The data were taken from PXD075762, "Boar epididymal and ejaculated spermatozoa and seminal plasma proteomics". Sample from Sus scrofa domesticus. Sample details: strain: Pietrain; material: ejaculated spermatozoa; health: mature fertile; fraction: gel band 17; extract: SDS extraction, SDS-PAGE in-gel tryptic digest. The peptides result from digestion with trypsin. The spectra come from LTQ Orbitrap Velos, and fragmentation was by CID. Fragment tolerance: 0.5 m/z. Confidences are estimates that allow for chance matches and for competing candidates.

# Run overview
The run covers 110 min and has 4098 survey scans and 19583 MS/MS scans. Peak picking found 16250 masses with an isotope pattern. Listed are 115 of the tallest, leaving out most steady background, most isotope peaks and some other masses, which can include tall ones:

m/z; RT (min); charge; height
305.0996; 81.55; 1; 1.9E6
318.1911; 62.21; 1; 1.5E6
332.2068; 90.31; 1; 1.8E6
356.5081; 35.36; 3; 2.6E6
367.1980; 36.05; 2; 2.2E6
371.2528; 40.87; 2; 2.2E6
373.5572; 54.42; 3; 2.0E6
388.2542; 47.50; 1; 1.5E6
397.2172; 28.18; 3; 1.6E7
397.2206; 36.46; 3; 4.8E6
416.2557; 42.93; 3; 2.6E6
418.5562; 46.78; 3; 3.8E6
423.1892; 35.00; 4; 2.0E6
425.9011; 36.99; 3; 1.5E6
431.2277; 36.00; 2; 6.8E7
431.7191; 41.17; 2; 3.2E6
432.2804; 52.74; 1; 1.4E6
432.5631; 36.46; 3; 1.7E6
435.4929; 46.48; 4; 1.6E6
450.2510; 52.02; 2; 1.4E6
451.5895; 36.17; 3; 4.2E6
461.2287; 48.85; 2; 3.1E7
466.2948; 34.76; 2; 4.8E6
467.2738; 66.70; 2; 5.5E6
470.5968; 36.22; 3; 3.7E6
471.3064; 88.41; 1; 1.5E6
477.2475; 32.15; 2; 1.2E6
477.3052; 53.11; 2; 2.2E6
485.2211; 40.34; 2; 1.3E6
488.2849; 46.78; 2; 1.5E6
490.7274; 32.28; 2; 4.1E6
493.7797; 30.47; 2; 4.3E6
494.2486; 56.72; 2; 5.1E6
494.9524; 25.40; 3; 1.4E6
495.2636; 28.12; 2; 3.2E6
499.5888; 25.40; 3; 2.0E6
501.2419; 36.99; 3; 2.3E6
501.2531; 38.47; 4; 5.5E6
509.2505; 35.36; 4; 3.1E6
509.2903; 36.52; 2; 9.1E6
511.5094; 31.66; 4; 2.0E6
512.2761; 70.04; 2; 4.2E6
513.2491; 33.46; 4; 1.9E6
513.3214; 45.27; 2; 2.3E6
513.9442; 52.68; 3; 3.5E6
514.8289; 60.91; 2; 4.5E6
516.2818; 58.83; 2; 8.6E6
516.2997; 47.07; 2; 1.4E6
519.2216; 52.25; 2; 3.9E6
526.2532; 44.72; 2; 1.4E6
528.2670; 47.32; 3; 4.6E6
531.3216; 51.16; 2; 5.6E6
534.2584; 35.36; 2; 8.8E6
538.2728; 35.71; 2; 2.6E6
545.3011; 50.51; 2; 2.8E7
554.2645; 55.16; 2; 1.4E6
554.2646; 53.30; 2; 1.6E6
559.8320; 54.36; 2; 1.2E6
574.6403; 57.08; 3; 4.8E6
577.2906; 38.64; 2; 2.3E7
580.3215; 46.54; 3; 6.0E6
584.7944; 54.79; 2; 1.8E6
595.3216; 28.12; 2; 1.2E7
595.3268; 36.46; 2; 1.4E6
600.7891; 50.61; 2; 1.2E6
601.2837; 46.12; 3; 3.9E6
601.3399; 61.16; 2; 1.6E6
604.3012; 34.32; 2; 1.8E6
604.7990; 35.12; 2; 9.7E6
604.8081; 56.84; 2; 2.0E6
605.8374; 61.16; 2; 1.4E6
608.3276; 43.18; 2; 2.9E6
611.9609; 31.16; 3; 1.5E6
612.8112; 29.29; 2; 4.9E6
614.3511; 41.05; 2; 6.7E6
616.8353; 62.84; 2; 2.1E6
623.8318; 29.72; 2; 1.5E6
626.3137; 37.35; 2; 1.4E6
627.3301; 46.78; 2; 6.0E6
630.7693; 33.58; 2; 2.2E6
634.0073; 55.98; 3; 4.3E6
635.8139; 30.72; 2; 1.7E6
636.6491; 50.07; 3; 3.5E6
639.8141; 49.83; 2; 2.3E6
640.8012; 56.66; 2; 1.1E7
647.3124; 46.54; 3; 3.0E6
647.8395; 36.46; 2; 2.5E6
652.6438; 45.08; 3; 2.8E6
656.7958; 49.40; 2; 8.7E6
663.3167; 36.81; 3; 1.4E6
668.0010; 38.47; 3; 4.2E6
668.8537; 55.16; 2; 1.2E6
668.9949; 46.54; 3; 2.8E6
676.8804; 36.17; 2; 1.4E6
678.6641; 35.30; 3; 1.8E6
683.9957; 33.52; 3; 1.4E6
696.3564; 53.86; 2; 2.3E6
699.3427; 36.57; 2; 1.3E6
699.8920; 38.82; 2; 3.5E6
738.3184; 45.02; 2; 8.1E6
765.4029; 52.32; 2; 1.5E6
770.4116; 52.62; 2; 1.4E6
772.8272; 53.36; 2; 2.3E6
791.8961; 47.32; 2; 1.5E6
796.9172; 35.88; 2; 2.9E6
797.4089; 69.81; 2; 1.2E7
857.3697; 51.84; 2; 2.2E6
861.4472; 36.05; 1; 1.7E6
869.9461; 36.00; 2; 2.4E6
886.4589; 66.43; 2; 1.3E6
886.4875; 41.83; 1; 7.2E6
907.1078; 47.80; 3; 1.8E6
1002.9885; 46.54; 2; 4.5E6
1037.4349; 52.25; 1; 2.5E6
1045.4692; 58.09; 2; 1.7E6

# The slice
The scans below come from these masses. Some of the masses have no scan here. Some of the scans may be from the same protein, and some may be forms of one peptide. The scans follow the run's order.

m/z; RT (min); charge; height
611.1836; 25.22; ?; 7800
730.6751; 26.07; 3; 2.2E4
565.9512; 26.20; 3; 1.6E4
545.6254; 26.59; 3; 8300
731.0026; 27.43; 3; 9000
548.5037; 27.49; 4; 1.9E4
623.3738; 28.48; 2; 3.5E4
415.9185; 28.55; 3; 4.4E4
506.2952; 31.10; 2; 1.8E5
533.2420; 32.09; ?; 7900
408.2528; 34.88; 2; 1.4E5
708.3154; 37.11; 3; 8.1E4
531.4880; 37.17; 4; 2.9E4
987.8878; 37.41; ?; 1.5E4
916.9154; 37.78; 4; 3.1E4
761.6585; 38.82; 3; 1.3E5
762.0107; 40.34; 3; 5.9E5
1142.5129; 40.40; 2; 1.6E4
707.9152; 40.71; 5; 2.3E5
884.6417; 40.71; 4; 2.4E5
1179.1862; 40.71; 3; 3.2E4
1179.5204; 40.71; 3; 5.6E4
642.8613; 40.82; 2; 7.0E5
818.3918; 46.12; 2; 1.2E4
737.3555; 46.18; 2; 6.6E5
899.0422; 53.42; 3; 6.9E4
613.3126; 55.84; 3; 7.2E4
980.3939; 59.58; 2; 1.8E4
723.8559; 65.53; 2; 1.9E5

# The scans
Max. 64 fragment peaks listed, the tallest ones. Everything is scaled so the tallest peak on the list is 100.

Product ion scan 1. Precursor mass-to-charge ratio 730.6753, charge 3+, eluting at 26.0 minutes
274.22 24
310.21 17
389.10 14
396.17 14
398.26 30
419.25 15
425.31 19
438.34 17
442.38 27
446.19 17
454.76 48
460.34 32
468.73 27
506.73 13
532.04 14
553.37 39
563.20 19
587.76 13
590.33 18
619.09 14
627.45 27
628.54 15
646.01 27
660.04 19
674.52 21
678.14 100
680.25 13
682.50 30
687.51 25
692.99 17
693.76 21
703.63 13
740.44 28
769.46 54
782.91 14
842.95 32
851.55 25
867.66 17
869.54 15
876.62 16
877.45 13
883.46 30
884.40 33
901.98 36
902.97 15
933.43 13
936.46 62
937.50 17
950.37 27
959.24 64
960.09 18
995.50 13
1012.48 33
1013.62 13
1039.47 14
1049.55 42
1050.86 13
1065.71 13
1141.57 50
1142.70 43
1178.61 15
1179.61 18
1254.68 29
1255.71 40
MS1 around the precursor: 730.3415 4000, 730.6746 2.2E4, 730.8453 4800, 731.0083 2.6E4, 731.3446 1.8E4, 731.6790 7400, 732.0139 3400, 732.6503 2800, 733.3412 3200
Labelled peaks: y2 +YK = 310.21; y3 +K = 438.34; y4 +D = 553.37; y5 +E = 682.50; y6 +S = 769.46; y7 +N = 883.46; y7^2 = 442.38; y8 +E = 1012.48; y9 +E = 1141.57; y10 +I = 1254.68; y13^2 +NPV = 782.91; y14^2 +H = 851.55; y15^2 +T = 901.98; y16^2 +N = 959.24; b2 +LC[Carbamidomethyl] = 274.22; b6 = 740.44; b8 +PV = 936.46; b8^2 = 468.73; b9 +I = 1049.55; b10 +E = 1178.61; y8-NH3 = 995.50; b7^2 or y10^3 = 419.25; b8 13C = 937.50; y8 13C = 1013.62; y9 13C = 1142.70
First choice: LC[Carbamidomethyl]NTHNPVIEENSEDKYK
Certainty: 99%
Other candidates: none in contention

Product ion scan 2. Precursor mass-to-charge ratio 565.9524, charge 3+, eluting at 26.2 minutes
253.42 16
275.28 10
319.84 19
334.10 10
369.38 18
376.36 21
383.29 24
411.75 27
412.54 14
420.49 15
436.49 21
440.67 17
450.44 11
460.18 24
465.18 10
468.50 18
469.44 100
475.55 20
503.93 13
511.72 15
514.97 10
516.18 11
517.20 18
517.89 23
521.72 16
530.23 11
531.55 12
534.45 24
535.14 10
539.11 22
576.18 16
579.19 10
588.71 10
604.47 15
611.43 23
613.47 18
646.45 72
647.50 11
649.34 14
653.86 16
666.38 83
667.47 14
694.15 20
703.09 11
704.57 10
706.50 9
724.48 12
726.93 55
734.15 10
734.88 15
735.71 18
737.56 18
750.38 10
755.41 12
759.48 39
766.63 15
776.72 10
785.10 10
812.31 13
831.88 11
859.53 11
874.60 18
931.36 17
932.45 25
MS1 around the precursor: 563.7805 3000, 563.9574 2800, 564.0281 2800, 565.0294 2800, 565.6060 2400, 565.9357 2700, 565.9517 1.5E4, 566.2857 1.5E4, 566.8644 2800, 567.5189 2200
Labelled peaks: y3 +AGK = 275.28; y4 +T = 376.36; y7 +GNV = 646.45; y8 +L = 759.48; y9 +D = 874.60; y14^2 = 726.93; b5 = 666.38; b6^2 +V = 383.29; b8^2 +GD = 469.44; b11^2 +LGN = 611.43; b5-NH3 = 649.34; y7 13C = 647.50; b5 13C = 667.47
First choice: DQERHVGDLGNVTAGK
Certainty: 99%
Other candidates: none in contention

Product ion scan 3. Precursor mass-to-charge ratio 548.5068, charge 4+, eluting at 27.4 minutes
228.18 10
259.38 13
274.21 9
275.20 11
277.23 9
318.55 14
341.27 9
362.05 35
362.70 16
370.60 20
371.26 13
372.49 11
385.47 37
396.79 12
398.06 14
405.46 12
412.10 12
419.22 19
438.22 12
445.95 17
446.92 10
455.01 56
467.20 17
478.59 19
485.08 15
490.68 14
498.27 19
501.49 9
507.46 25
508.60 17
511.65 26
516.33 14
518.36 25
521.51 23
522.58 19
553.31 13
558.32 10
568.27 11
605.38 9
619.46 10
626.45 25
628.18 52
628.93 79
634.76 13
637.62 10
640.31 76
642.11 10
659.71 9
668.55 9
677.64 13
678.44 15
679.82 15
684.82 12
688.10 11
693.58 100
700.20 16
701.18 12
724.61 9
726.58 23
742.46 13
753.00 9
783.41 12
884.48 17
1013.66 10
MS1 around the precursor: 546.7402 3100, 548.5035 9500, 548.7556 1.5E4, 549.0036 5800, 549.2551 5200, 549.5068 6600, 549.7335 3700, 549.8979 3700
Relative to scan 1, the neutral mass is about 0.99 Da heavier. Shared peaks include scan 1's b2, y3, y4 and y13^2.
Labelled peaks: y3 +KYK = 438.22; y4 +D = 553.31; y6^2 +SE = 385.47; y7 +N[Deamidated] = 884.48; y8^2 +E = 507.46; y12^2 = 726.58; y13^2 +N = 783.41; y16^3 +NTH = 640.31; y17^3 +C[Carbamidomethyl] = 693.58; b2 +LC[Carbamidomethyl] = 274.21; b5 +NTH = 626.45; b7^2 or y10^3 = 419.22; y10^2 or b16^3 = 628.18
First choice: LC[Carbamidomethyl]NTHNPVIEEN[Deamidated]SEDKYK
Certainty: 95%
Other candidates: none in contention

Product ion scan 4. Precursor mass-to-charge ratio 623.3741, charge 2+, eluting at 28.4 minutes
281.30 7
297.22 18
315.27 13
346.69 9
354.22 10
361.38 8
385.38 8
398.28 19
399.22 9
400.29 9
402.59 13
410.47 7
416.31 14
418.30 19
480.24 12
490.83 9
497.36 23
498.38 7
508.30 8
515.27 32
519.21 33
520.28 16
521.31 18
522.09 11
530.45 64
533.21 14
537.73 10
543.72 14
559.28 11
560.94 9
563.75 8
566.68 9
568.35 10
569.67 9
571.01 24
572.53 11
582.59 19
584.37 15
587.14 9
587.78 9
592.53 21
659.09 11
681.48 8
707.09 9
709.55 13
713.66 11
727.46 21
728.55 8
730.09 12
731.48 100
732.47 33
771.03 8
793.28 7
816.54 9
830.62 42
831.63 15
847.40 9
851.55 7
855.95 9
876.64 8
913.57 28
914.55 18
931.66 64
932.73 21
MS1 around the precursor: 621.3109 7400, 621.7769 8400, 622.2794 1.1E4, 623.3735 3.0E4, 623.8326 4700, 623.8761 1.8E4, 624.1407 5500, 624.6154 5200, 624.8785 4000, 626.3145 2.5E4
Labelled peaks: y3 +TIK = 361.38; y4 +G = 418.30; y5 +T = 519.21; y7 +LV = 731.48; y8 +V = 830.62; y9 +T = 931.66; y10^2 +K = 530.45; b3 +GEK = 315.27; b4 +T = 416.31; b5 +V = 515.27; b7 +LV = 727.46; y4-H2O = 400.29; y9-H2O = 913.57; b3-H2O = 297.22; b4-H2O = 398.28; b5-H2O = 497.36; b7 13C = 728.55; y7 13C = 732.47; y8 13C = 831.63; y9 13C = 932.73
First choice: GEKTVLVTGTIK
Certainty: 99%
Other candidates: none in contention

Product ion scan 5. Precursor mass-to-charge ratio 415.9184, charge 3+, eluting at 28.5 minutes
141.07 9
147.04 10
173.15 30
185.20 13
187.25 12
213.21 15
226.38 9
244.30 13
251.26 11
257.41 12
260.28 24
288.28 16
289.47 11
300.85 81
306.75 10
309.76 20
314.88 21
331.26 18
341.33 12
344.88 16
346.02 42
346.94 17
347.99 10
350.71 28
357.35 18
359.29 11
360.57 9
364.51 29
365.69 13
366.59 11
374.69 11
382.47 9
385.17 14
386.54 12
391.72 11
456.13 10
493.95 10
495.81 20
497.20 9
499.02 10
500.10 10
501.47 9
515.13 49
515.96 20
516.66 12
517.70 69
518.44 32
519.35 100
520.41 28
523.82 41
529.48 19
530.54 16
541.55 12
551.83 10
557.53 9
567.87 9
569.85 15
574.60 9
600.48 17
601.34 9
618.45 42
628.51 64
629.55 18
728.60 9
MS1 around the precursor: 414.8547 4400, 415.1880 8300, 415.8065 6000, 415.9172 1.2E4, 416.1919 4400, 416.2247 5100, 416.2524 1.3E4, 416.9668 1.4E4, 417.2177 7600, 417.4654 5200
Labelled peaks: y1 +K = 147.04; y2 +I = 260.28; y5 +TGT = 519.35; y6 +V = 618.45; y6^2 = 309.76; b2 +GE = 187.25; b5 +KTV = 515.13; b6 +L = 628.51; b6^2 = 314.88; b7^2 +V = 364.51; b10^2 +TGT = 493.95; b5 13C = 515.96; y5 13C = 520.41; b6 13C = 629.55
First choice: GEKTVLVTGTIK
Certainty: 99%
Other candidates: none in contention

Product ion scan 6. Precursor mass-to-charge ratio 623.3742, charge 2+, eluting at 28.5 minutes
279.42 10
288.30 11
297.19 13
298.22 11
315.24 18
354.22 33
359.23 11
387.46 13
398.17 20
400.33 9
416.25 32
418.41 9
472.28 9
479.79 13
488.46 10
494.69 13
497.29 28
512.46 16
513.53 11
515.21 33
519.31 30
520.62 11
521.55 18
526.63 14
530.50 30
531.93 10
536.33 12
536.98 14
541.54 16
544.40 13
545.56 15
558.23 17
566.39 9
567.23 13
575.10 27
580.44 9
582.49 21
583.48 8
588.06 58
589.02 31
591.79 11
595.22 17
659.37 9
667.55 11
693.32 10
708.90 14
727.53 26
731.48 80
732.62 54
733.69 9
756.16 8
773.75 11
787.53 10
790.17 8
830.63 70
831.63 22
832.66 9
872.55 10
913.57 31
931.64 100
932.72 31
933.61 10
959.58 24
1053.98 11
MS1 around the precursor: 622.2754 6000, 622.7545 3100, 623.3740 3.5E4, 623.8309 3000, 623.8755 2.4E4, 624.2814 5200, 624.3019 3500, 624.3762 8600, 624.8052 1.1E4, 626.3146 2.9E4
The same precursor as scan 4 and at about the same time. Shared peaks include scan 4's b5, b7, y4, y5, y7, y8, y9 and y10^2.
Labelled peaks: y4 = 418.41; y5 +T = 519.31; y7 +LV = 731.48; y8 +V = 830.63; y9 +T = 931.64; y10^2 +K = 530.50; b3 +GEK = 315.24; b4 +T = 416.25; b5 +V = 515.21; b7 +LV = 727.53; y4-H2O = 400.33; b3-H2O = 297.19; b4-H2O = 398.17; b5-H2O = 497.29; y8 13C = 831.63; y9 13C = 932.72
First choice: GEKTVLVTGTIK
Certainty: 99%
Other candidates: none in contention

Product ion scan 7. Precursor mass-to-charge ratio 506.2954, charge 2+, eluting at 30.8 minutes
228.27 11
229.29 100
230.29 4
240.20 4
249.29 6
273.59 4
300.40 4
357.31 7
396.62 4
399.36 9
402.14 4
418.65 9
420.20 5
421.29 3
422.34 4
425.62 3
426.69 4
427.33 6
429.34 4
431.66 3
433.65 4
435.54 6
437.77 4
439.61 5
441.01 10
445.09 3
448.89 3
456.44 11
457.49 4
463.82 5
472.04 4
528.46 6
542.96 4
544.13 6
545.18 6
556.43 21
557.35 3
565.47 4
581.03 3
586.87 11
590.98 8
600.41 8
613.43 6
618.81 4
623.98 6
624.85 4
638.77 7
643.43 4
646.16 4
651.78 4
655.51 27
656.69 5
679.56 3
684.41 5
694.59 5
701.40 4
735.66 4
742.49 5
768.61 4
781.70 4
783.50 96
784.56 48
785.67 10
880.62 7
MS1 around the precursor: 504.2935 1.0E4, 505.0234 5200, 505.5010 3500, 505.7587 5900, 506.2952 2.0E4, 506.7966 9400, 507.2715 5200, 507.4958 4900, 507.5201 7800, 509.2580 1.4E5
Labelled peaks: y2 +PL = 229.29; y3 +A = 300.40; y4 +G = 357.31; y5 +V = 456.44; y8 +KAE = 784.56; b2 +VQ = 228.27; b4 +KA = 427.33; b5 +E = 556.43; b6 +V = 655.51; b8 +GA = 783.50; b9 +P = 880.62; b9^2 = 441.01; b7-H2O = 694.59; a4 = 399.36; a5 = 528.46; y5 13C = 457.49; b5 13C = 557.35; b6 13C = 656.69; y8 13C = 785.67
First choice: VQKAEVGAPL
Certainty: 99%
Other candidates: none in contention

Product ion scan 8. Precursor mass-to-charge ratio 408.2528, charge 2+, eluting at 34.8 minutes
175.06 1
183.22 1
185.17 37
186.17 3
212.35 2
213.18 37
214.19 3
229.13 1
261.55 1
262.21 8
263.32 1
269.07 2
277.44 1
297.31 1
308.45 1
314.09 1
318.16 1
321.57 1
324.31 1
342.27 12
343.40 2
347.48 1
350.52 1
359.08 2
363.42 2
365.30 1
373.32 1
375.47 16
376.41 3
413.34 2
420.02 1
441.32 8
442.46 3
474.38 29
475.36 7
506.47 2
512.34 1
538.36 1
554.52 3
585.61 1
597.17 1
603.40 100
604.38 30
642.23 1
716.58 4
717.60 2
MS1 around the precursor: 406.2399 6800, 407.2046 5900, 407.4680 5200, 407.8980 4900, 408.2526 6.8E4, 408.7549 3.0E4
Labelled peaks: y2 +SR = 262.21; y3 +I = 375.47; y4 +V = 474.38; y5 +E = 603.40; y6 +L = 716.58; b2 +VL = 213.18; b3 +E = 342.27; b4 +V = 441.32; b5 +I = 554.52; a2 = 185.17; y3 13C = 376.41; b4 13C = 442.46; y4 13C = 475.36; y5 13C = 604.38; y6 13C = 717.60
First choice: VLEVISR
Certainty: 99%
Other candidates: none in contention

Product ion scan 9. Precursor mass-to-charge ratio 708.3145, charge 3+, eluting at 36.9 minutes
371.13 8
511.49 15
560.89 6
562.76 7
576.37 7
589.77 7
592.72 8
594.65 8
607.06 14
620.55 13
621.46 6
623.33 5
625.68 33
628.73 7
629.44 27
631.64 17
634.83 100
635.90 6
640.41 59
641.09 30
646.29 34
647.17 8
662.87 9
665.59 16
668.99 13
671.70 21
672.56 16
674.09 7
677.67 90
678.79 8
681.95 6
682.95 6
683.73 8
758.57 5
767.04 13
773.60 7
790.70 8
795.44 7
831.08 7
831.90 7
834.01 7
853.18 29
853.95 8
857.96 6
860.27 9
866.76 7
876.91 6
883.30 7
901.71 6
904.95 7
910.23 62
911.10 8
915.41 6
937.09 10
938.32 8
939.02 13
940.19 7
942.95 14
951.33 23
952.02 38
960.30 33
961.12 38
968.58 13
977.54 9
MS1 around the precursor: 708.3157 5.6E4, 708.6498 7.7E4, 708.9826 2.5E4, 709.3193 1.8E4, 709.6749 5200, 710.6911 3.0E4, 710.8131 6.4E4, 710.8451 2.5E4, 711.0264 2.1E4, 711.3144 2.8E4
Labelled peaks: y14^2 = 790.70; y16^2 +GD = 876.91; b4 = 371.13; b10^2 = 511.49; b11^2 +V = 560.89; b12^2 +H = 629.44; b14^2 +QF = 767.04; b15^2 +G = 795.44; b16^2 +D = 853.18; b17^2 +N = 910.23; b17^3 = 607.06; b18^2 +T = 960.30; y11^2 or b12-H2O^2 = 620.55
First choice: GLAEGDHGFHVHQFGDNTQG
Certainty: 99%
Other candidates: none in contention

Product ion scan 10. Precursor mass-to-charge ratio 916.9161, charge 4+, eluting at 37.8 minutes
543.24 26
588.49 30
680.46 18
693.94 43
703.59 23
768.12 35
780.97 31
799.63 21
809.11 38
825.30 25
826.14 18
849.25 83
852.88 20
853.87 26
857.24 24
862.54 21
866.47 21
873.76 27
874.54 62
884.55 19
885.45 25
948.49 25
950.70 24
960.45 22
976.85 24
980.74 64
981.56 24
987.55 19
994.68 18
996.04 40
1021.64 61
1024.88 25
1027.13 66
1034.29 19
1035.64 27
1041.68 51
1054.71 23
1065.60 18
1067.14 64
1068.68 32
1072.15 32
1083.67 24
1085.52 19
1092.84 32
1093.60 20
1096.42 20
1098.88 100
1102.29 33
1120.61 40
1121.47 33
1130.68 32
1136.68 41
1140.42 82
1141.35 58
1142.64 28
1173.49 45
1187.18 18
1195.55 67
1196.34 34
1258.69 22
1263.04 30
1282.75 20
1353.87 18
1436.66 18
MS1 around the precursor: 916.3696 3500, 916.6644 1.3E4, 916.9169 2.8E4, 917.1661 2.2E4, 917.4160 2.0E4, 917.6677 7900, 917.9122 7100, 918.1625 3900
Labelled peaks: y5 = 588.49; y6 +N[Deamidated] = 703.59; y8 +HF = 987.55; y14^2 = 780.97; y16^2 +QG = 873.76; y20^2 = 1067.14; y21^2 +F = 1140.42; y23^3 +HQ = 849.25; y27^3 = 996.04; y28^3 +H = 1041.68; b6 = 543.24; b7 +H = 680.46; b9 +GF = 884.55; b10 +H = 1021.64; b11 +V = 1120.61; b16^2 = 852.88; b18^2 +NT = 960.45; b19^2 +Q = 1024.88; b24^2 = 1263.04; b9-H2O = 866.47; b11 13C = 1121.47
First choice: GLAEGDHGFHVHQFGDNTQGC[Carbamidomethyl]TSAGPHFN[Deamidated]PESKK
Certainty: 50%
Other candidates: GLAEGDHGFHVHQFGDNTQGC[Carbamidomethyl]TSAGPHFNPESKK selected as M+1 [25%]; GLAEGDHGFHVHQFGDNTQ[Deamidated]GC[Carbamidomethyl]TSAGPHFNPESKK [10%]; GLAEGDHGFHVHQFGDN[Deamidated]TQGC[Carbamidomethyl]TSAGPHFNPESKK [5%]

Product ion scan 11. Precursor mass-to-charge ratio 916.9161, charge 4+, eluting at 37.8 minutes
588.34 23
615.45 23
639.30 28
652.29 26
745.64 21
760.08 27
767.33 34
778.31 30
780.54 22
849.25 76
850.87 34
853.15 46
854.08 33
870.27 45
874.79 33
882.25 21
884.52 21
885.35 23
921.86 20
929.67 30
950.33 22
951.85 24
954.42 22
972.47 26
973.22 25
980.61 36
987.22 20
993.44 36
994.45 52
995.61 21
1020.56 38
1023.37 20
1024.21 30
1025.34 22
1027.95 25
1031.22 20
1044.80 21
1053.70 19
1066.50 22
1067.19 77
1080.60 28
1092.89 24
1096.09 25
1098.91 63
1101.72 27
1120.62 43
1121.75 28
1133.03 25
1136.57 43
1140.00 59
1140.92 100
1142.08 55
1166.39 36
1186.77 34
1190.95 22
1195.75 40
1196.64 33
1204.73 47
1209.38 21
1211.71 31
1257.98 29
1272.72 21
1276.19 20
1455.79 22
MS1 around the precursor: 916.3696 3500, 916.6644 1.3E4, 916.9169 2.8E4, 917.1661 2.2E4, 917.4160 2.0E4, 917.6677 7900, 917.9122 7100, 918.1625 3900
Labelled peaks: y5 = 588.34; y11 = 1211.71; y14^2 +C[Carbamidomethyl]TS = 780.54; y18^2 = 980.61; y21^2 +FGD = 1140.00; y23^2 +HQ = 1272.72; y30^3 = 1098.91; b9 = 884.52; b11 +HV = 1120.62; b16^2 = 853.15; b21^2 = 1133.03; b31^3 = 1101.72; y20^2 or y9-NH3 = 1066.50; b11 13C = 1121.75
First choice: GLAEGDHGFHVHQFGDNTQGC[Carbamidomethyl]TSAGPHFNPESKK selected as M+1
Certainty: 85%
Other candidates: none in contention

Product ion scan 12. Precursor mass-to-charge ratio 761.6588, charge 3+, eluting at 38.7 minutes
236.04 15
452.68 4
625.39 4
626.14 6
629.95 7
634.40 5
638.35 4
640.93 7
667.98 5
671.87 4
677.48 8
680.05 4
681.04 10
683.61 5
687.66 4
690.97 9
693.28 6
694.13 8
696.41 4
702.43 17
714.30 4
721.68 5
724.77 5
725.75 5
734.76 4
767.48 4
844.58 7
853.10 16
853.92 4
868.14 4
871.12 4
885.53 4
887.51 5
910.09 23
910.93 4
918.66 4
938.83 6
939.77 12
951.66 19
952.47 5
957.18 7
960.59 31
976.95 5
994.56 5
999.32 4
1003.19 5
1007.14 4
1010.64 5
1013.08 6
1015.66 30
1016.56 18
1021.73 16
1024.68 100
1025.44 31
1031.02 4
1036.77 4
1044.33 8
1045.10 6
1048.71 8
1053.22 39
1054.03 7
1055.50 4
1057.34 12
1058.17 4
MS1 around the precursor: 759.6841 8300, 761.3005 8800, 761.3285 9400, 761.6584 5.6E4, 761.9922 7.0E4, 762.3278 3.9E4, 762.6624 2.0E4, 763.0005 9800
Compared with scan 9, the neutral mass is about 160.03 Da heavier. The peaks in common include scan 9's b16^2, b17^2 and b18^2.
Labelled peaks: y2 +GC[Carbamidomethyl] = 236.04; y6 = 694.13; y18^2 = 1021.73; y19^2 +A = 1057.34; b13^2 = 693.28; b16^2 +FGD = 853.10; b17^2 +N = 910.09; b18^2 +T = 960.59; b19^2 +Q = 1024.68; b20^2 +G = 1053.22; b20^3 = 702.43; b18-H2O^2 = 951.66; b19-H2O^2 = 1015.66; b20-H2O^2 or b20-NH3^2 = 1044.33
First choice: GLAEGDHGFHVHQFGDNTQGC[Carbamidomethyl]
Certainty: 99%
Other candidates: none in contention

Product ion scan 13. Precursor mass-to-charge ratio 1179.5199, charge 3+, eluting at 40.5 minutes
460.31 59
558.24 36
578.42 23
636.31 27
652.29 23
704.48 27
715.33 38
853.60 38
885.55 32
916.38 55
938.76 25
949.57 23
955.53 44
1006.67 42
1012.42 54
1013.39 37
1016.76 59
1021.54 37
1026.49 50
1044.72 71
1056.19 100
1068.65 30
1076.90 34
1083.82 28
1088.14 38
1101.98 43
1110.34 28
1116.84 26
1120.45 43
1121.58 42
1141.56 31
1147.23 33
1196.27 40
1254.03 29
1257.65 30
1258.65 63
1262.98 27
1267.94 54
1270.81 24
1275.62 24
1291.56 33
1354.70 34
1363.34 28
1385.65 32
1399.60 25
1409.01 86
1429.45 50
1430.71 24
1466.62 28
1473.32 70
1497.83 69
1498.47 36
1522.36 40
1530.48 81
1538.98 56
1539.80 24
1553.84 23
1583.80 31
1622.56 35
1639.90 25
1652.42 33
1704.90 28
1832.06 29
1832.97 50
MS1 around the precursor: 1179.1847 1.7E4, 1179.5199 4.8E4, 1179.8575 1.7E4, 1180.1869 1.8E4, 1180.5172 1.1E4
Labelled peaks: y4 = 460.31; y8 = 955.53; y9 +G = 1012.42; y10 +A = 1083.82; y12^2 +TS = 636.31; y17^2 = 916.38; y23^2 = 1258.65; y26^2 +GFH = 1429.45; y27^2 +H = 1497.83; y29^2 +GD = 1583.80; y29^3 = 1056.19; b10 = 1021.54; b11 +V = 1120.45; b12 +H = 1257.65; b16^2 = 853.60; b24^2 = 1262.98; b25^2 +G = 1291.56; b27^2 +PH = 1409.01; b29^2 +FN = 1538.98; b31^2 +PE = 1652.42; b31^3 = 1101.98; b24-H2O^2 = 1254.03; b27-H2O^2 = 1399.60; a7 = 652.29; y9 13C = 1013.39
First choice: GLAEGDHGFHVHQ[Deamidated]FGDNTQGC[Carbamidomethyl]TSAGPHFNPESK
Certainty: 35%
Other candidates: GLAEGDHGFHVHQFGDN[Deamidated]TQGC[Carbamidomethyl]TSAGPHFNPESK [25%]; GLAEGDHGFHVHQFGDNTQ[Deamidated]GC[Carbamidomethyl]TSAGPHFNPESK [10%]
The doubt is over which residue is modified.

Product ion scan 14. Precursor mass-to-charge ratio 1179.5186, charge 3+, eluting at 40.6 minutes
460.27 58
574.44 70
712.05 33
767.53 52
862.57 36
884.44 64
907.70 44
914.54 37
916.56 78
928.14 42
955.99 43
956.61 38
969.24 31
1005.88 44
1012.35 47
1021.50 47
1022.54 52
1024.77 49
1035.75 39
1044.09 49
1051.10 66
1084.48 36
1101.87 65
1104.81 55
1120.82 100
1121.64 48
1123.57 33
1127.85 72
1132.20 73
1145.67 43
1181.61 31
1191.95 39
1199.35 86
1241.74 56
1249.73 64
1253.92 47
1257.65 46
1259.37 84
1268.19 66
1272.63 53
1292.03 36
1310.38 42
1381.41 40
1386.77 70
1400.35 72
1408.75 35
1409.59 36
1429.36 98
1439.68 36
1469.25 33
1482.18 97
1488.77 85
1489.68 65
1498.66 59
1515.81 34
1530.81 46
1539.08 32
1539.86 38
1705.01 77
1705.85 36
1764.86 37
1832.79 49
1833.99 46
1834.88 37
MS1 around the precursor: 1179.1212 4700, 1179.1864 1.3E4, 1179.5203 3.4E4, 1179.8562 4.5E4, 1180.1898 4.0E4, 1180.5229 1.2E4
Labelled peaks: y4 = 460.27; y8 = 956.61; y10 +AG = 1084.48; y12 +TS = 1272.63; y14 +GC[Carbamidomethyl] = 1489.68; y17 +NTQ = 1832.79; y26^2 = 1429.36; b9 = 884.44; b10 +H = 1021.50; b12 +VH = 1257.65; b19^2 = 1024.77; b29^2 = 1539.08; y17 13C = 1833.99
First choice: GLAEGDHGFHVHQFGDNTQGC[Carbamidomethyl]TSAGPHFN[Deamidated]PESK
Certainty: 20%
Other candidates: GLAEGDHGFHVHQFGDN[Deamidated]TQGC[Carbamidomethyl]TSAGPHFNPESK [20%]; GLAEGDHGFHVHQ[Deamidated]FGDNTQGC[Carbamidomethyl]TSAGPHFNPESK [15%]; GLAEGDHGFHVHQFGDNTQ[Deamidated]GC[Carbamidomethyl]TSAGPHFNPESK [10%]
The doubt is over which residue is modified.

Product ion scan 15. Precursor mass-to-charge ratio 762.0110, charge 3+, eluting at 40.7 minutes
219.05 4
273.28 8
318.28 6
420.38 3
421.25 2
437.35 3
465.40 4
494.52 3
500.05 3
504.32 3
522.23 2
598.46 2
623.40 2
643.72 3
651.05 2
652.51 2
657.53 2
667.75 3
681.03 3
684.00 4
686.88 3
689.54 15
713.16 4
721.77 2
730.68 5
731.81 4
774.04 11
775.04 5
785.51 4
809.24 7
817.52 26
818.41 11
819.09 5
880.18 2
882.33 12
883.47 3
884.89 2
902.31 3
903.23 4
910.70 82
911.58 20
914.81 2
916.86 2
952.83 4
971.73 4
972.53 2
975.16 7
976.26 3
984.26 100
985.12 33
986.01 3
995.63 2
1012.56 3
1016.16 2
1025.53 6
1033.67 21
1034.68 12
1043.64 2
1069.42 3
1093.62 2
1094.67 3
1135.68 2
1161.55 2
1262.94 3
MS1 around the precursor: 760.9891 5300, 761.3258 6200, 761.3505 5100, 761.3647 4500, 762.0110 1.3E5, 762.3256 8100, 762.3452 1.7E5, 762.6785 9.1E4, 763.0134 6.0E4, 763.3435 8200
Labelled peaks: y5 = 623.40; y12^2 = 686.88; y14^2 +SS = 774.04; y15^2 +S = 817.52; y16^2 +E = 882.33; y17^2 +G = 910.70; y18^2 +F = 984.26; y19^2 +V = 1033.67; y19^3 = 689.54; b2 +FA = 219.05; b3 +V = 318.28; b4 +F = 465.40; b5 +G = 522.23; b5-H2O = 504.32
First choice: FAVFGESSSSGTEM[Oxidation]NNKNFSK
Certainty: 99%
Other candidates: none in contention

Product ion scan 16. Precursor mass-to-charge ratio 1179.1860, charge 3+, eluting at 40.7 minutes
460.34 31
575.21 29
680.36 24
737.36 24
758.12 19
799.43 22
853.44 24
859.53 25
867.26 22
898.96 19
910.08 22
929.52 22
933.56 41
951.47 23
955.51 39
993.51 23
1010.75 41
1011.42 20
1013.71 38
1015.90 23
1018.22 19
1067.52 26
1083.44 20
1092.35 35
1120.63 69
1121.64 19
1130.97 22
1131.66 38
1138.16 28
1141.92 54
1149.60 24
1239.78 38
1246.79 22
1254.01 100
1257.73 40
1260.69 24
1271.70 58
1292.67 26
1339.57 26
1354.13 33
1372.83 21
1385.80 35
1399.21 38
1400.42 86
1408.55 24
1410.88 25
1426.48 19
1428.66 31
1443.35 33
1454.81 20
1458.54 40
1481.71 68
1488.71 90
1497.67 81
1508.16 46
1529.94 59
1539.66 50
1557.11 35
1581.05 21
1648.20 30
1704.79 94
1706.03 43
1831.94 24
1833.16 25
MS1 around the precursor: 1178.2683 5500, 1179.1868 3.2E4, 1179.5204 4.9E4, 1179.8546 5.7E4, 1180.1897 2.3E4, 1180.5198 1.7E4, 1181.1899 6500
Compared with scan 12, this peptide measures about 1252.58 Da heavier. Shared peaks include scan 12's b17^2. Moved by the same mass, divided by the ion's charge: scan 12's y2 to 1488.71 (y14 here), y18^2 to 1648.20 (y30^2 here).
Labelled peaks: y4 = 460.34; y8 = 955.51; y12 = 1271.70; y14 +GC[Carbamidomethyl] = 1488.71; y16^2 +TQ = 859.53; y17 +N = 1831.94; y25^2 = 1400.42; y26^2 +G = 1428.66; y30^2 = 1648.20; b7 = 680.36; b8 +G = 737.36; b11 +FHV = 1120.63; b12 +H = 1257.73; b13 +Q = 1385.80; b16 +FGD = 1704.79; b17^2 +N = 910.08; b26^2 = 1339.57; b27^2 +H = 1408.55; b28^2 +F = 1481.71; b18-H2O^2 = 951.47; b27-H2O^2 = 1399.21; b29-H2O^2 = 1529.94; a10 or y19-H2O^2 = 993.51; b32^3 or y21-H2O^2 = 1130.97; b11 13C = 1121.64
First choice: GLAEGDHGFHVHQFGDNTQGC[Carbamidomethyl]TSAGPHFNPESK
Certainty: 99%
Other candidates: none in contention

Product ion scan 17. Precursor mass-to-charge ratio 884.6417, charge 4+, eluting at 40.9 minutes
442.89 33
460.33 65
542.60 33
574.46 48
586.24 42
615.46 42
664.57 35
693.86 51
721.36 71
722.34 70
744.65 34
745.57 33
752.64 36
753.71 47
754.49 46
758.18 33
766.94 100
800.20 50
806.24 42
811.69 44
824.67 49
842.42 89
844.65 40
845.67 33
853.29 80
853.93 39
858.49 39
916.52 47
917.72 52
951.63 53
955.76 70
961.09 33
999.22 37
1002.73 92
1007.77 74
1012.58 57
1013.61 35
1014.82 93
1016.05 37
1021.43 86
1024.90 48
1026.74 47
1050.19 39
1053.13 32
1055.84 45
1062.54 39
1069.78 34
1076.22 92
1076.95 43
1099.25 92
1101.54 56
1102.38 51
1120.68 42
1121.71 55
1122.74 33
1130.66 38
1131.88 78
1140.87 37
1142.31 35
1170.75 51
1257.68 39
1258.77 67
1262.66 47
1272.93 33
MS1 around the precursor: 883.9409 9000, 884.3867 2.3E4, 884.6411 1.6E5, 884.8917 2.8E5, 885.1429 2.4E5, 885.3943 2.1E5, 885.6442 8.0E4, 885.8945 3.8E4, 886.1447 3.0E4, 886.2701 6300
Same neutral mass as scan 16, in a different charge state and at about the same time. Recurring here: that scan's b11, b12 and y4.
Labelled peaks: y4 = 460.33; y5 +N = 574.46; y6 +F = 721.36; y7 +H = 858.49; y9 +GP = 1012.58; y11 +SA = 1170.75; y17^2 = 916.52; y19^2 +GD = 1002.73; y20^2 +F = 1076.22; b10 = 1021.43; b11 +V = 1120.68; b12 +H = 1257.68; b16^2 = 853.29; b20^2 = 1053.13; b24^2 = 1262.66; y9 13C = 1013.61
First choice: GLAEGDHGFHVHQFGDNTQGC[Carbamidomethyl]TSAGPHFNPESK
Certainty: 99%
Other candidates: none in contention

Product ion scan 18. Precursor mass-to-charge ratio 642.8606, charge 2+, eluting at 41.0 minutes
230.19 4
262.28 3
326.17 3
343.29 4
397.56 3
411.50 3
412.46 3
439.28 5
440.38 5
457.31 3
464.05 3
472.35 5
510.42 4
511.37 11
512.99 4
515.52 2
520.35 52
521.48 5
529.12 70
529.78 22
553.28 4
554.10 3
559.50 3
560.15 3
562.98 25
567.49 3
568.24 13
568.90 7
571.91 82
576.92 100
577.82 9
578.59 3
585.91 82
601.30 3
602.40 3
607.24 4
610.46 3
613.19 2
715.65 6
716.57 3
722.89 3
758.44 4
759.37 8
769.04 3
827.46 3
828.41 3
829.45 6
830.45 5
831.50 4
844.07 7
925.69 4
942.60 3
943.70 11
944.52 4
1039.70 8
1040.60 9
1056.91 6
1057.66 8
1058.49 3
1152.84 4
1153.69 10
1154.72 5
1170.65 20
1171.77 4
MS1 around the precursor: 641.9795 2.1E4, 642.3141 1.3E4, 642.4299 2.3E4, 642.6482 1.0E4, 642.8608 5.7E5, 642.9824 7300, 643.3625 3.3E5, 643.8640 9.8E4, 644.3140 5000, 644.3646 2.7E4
Labelled peaks: no assignments
First choice: no peptide assigned

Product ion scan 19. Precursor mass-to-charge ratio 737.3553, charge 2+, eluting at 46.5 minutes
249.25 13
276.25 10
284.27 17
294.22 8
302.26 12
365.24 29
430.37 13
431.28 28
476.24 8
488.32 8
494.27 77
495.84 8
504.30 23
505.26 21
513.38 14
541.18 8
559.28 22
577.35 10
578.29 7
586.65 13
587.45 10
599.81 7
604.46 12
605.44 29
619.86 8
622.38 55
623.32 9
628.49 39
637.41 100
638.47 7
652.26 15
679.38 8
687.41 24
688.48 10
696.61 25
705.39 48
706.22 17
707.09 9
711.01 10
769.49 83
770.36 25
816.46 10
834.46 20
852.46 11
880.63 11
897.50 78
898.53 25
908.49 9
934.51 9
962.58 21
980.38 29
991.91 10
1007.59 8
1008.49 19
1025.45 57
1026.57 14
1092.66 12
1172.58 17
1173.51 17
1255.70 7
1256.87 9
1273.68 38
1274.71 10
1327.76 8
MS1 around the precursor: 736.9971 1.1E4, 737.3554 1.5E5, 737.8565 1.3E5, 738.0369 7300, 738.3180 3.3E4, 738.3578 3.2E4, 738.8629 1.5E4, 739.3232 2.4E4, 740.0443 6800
Labelled peaks: y2 +M[Oxidation]K = 294.22; y3 +A = 365.24; y4 +E = 494.27; y5 +Q = 622.38; y6 +F = 769.49; y7 +Q = 897.50; y8 +Q = 1025.45; y8^2 = 513.38; y9 +F = 1172.58; y10 +T = 1273.68; y10^2 = 637.41; b3 +TVT = 302.26; b5 +FQ = 577.35; b6 +Q = 705.39; b7 +F = 852.46; b11 = 1327.76; y2-H2O = 276.25; y4-H2O = 476.24; y8-NH3 = 1008.49; y10-H2O = 1255.70; y10-H2O^2 = 628.49; b3-H2O = 284.27; b4-H2O = 431.28; b5-H2O = 559.28; b6-H2O = 687.41; b7-H2O = 834.46; b8-H2O = 962.58; y5 13C = 623.32; b6-H2O 13C = 688.48; b6 13C = 706.22; y6 13C = 770.36; y7 13C = 898.53; y8 13C = 1026.57; y10 13C = 1274.71
First choice: TVTFQQFQEAM[Oxidation]K
Certainty: 99%
Other candidates: none in contention

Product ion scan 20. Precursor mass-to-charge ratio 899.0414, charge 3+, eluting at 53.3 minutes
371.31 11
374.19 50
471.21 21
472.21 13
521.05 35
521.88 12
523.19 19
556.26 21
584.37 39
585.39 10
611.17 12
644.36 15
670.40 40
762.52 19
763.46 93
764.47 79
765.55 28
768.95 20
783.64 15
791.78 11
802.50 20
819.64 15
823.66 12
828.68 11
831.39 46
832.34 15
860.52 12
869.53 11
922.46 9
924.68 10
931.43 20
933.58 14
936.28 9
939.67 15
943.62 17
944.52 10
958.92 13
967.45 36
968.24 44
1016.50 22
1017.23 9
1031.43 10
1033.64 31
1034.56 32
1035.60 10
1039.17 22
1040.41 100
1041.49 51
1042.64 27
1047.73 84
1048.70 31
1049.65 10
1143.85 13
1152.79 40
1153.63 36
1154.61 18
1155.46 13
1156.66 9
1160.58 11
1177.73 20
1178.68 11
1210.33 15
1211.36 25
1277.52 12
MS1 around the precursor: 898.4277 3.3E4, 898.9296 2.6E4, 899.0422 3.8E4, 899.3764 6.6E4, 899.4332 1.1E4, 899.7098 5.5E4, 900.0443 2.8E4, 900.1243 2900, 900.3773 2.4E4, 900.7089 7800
Labelled peaks: y4 = 523.19; y5 +F = 670.40; y6 +I = 783.64; y7 +C[Carbamidomethyl] = 943.62; y8 +P = 1040.41; y8^2 = 521.05; y14^2 = 831.39; y17^2 +GTN = 967.45; y18^2 +C[Carbamidomethyl] = 1047.73; y20^2 +PI = 1152.79; y20^3 = 768.95; y21^2 +D = 1210.33; b9 = 1034.56; b15^2 = 828.68; b3-H2O = 374.19; b4-H2O = 471.21; b5-H2O = 584.37; b9-H2O = 1016.50; b5-H2O 13C = 585.39; y7 13C = 944.52; b9 13C = 1035.60; y8 13C = 1041.49
First choice: EM[Oxidation]DPIC[Carbamidomethyl]GTNGKSYAN[Deamidated]PC[Carbamidomethyl]IFC[Carbamidomethyl]SEK
Certainty: 55%
Other candidates: EM[Oxidation]DPIC[Carbamidomethyl]GTN[Deamidated]GKSYANPC[Carbamidomethyl]IFC[Carbamidomethyl]SEK [20%]
The doubt is over which residue is modified.

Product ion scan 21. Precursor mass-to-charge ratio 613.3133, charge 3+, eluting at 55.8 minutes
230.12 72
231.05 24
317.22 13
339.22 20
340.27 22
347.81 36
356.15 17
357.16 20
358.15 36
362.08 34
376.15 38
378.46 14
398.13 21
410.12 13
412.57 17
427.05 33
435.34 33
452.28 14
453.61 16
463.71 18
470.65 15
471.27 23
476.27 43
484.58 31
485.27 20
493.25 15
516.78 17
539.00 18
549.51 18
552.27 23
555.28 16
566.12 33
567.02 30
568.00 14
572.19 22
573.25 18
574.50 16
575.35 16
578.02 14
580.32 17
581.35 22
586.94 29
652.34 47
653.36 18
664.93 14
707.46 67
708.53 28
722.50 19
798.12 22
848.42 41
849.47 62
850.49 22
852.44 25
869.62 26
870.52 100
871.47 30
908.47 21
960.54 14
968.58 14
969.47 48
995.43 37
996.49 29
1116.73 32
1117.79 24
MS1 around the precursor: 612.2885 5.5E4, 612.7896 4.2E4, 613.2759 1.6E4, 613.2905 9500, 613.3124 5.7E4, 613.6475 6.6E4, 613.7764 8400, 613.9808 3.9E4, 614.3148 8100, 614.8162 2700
Labelled peaks: y3 +W[Dioxidation]QK = 493.25; y5 +TL = 707.46; y6 +Y = 870.52; y7 +V = 969.47; y8 +F = 1116.73; y12^2 = 798.12; b3 +DKN = 358.15; b6 +NHL = 722.50; b6^2 = 362.08; b7 +F = 869.62; b7^2 = 435.34; b8 +V = 968.58; b9^2 +Y = 566.12; b3-H2O = 340.27; y6-H2O or b7-NH3 = 852.44; y5 13C = 708.53; y6 13C = 871.47; y8 13C = 1117.79
First choice: DKNNHLFVYTLW[Dioxidation]QK
Certainty: 85%
Other candidates: none in contention

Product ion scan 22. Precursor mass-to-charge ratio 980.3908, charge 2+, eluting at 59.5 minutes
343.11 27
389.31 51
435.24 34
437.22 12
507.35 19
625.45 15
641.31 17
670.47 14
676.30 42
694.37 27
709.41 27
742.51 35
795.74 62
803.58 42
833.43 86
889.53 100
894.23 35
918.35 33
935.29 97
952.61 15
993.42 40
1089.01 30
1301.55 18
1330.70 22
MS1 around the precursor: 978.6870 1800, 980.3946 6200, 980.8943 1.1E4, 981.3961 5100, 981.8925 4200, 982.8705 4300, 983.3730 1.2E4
Labelled peaks: no assignments
First choice: not identified

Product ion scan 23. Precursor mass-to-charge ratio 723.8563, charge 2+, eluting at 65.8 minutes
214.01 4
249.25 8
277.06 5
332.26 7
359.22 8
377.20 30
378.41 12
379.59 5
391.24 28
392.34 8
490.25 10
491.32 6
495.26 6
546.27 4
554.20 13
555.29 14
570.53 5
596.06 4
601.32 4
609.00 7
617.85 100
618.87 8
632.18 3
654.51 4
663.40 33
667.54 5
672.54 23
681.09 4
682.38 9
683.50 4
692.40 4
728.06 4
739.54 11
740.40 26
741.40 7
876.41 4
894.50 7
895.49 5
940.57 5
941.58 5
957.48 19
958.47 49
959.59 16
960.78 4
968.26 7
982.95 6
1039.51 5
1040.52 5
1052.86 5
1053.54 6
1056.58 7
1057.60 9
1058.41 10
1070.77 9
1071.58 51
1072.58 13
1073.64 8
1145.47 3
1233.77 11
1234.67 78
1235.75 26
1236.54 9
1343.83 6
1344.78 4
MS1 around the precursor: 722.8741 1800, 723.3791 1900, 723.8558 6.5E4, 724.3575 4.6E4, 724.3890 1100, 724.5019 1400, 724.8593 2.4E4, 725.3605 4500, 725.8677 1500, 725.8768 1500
Labelled peaks: y3 +PFK = 391.24; y4 +Y = 554.20; y5 +Q = 682.38; y6 +G = 739.54; y7 +W[Dioxidation] = 957.48; y9 +YI = 1233.77; b2 +NV = 214.01; b3 +Y = 377.20; b4 +I = 490.25; b8 = 1056.58; y8-NH3 = 1053.54; b3-H2O = 359.22; b7-NH3 = 876.41; b8-NH3 = 1039.51; y3 13C = 392.34; y5 13C = 683.50
First choice: NVYIW[Dioxidation]GQYPFK
Certainty: 90%
Other candidates: none in contention

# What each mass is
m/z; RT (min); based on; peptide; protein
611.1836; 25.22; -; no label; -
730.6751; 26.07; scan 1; LC[Carbamidomethyl]NTHNPVIEENSEDKYK; LY6K
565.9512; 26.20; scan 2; DQERHVGDLGNVTAGK; SOD1
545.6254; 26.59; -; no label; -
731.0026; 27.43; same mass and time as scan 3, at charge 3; LC[Carbamidomethyl]NTHNPVIEEN[Deamidated]SEDKYK; LY6K
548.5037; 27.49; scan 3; LC[Carbamidomethyl]NTHNPVIEEN[Deamidated]SEDKYK; LY6K
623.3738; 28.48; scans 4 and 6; GEKTVLVTGTIK; SOD1
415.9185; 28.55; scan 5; GEKTVLVTGTIK; SOD1
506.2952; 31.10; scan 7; VQKAEVGAPL; CISD3
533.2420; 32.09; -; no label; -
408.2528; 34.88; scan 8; VLEVISR; Epididymal protein 3B (Q8MI70)
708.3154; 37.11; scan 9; GLAEGDHGFHVHQFGDNTQG; SOD1
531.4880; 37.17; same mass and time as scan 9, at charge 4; GLAEGDHGFHVHQFGDNTQG; SOD1
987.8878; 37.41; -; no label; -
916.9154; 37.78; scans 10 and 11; GLAEGDHGFHVHQFGDNTQGC[Carbamidomethyl]TSAGPHFNPESKK selected as M+1; SOD1
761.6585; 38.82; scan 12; GLAEGDHGFHVHQFGDNTQGC[Carbamidomethyl]; SOD1
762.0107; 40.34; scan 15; FAVFGESSSSGTEM[Oxidation]NNKNFSK; TPPP2
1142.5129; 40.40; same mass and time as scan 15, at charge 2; FAVFGESSSSGTEM[Oxidation]NNKNFSK; TPPP2
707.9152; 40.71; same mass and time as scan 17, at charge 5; GLAEGDHGFHVHQFGDNTQGC[Carbamidomethyl]TSAGPHFNPESK; SOD1
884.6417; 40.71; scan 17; GLAEGDHGFHVHQFGDNTQGC[Carbamidomethyl]TSAGPHFNPESK; SOD1
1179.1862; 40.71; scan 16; GLAEGDHGFHVHQFGDNTQGC[Carbamidomethyl]TSAGPHFNPESK; SOD1
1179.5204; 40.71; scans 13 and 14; GLAEGDHGFHVHQ[Deamidated]FGDNTQGC[Carbamidomethyl]TSAGPHFNPESK (only a guess); SOD1, if the peptide is right
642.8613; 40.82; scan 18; no label; -
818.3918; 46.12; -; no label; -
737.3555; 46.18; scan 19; TVTFQQFQEAM[Oxidation]K; TPPP2
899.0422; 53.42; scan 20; EM[Oxidation]DPIC[Carbamidomethyl]GTNGKSYAN[Deamidated]PC[Carbamidomethyl]IFC[Carbamidomethyl]SEK (uncertain); Sperm-associated acrosin inhibitor (P26461), if the peptide is right
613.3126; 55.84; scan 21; DKNNHLFVYTLW[Dioxidation]QK; Epididymal protein 3B (Q8MI70)
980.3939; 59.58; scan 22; no label; -
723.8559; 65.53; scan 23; NVYIW[Dioxidation]GQYPFK; Epididymal protein 3B (Q8MI70)

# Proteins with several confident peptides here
- Scans 2, 4, 5, 6, 9, 10, 11, 12, 16 and 17: 6 peptides of Superoxide dismutase [Cu-Zn] (SOD1, P04178). These scans cover residues 25-70 and 76-91 of its 153 residues. Scans 13 and 14 may belong here too.
- Scans 8, 21 and 23: 3 peptides of Epididymal protein 3B (E3, Q8MI70). These scans cover residues 62-75, 90-100 and 140-146 of its 146 residues.
- Scans 15 and 19: 2 peptides of Tubulin polymerization promoting protein family member 2 (TPPP2, A0A8D0QLY7). These scans cover residues 12-32 and 64-75 of its 171 residues.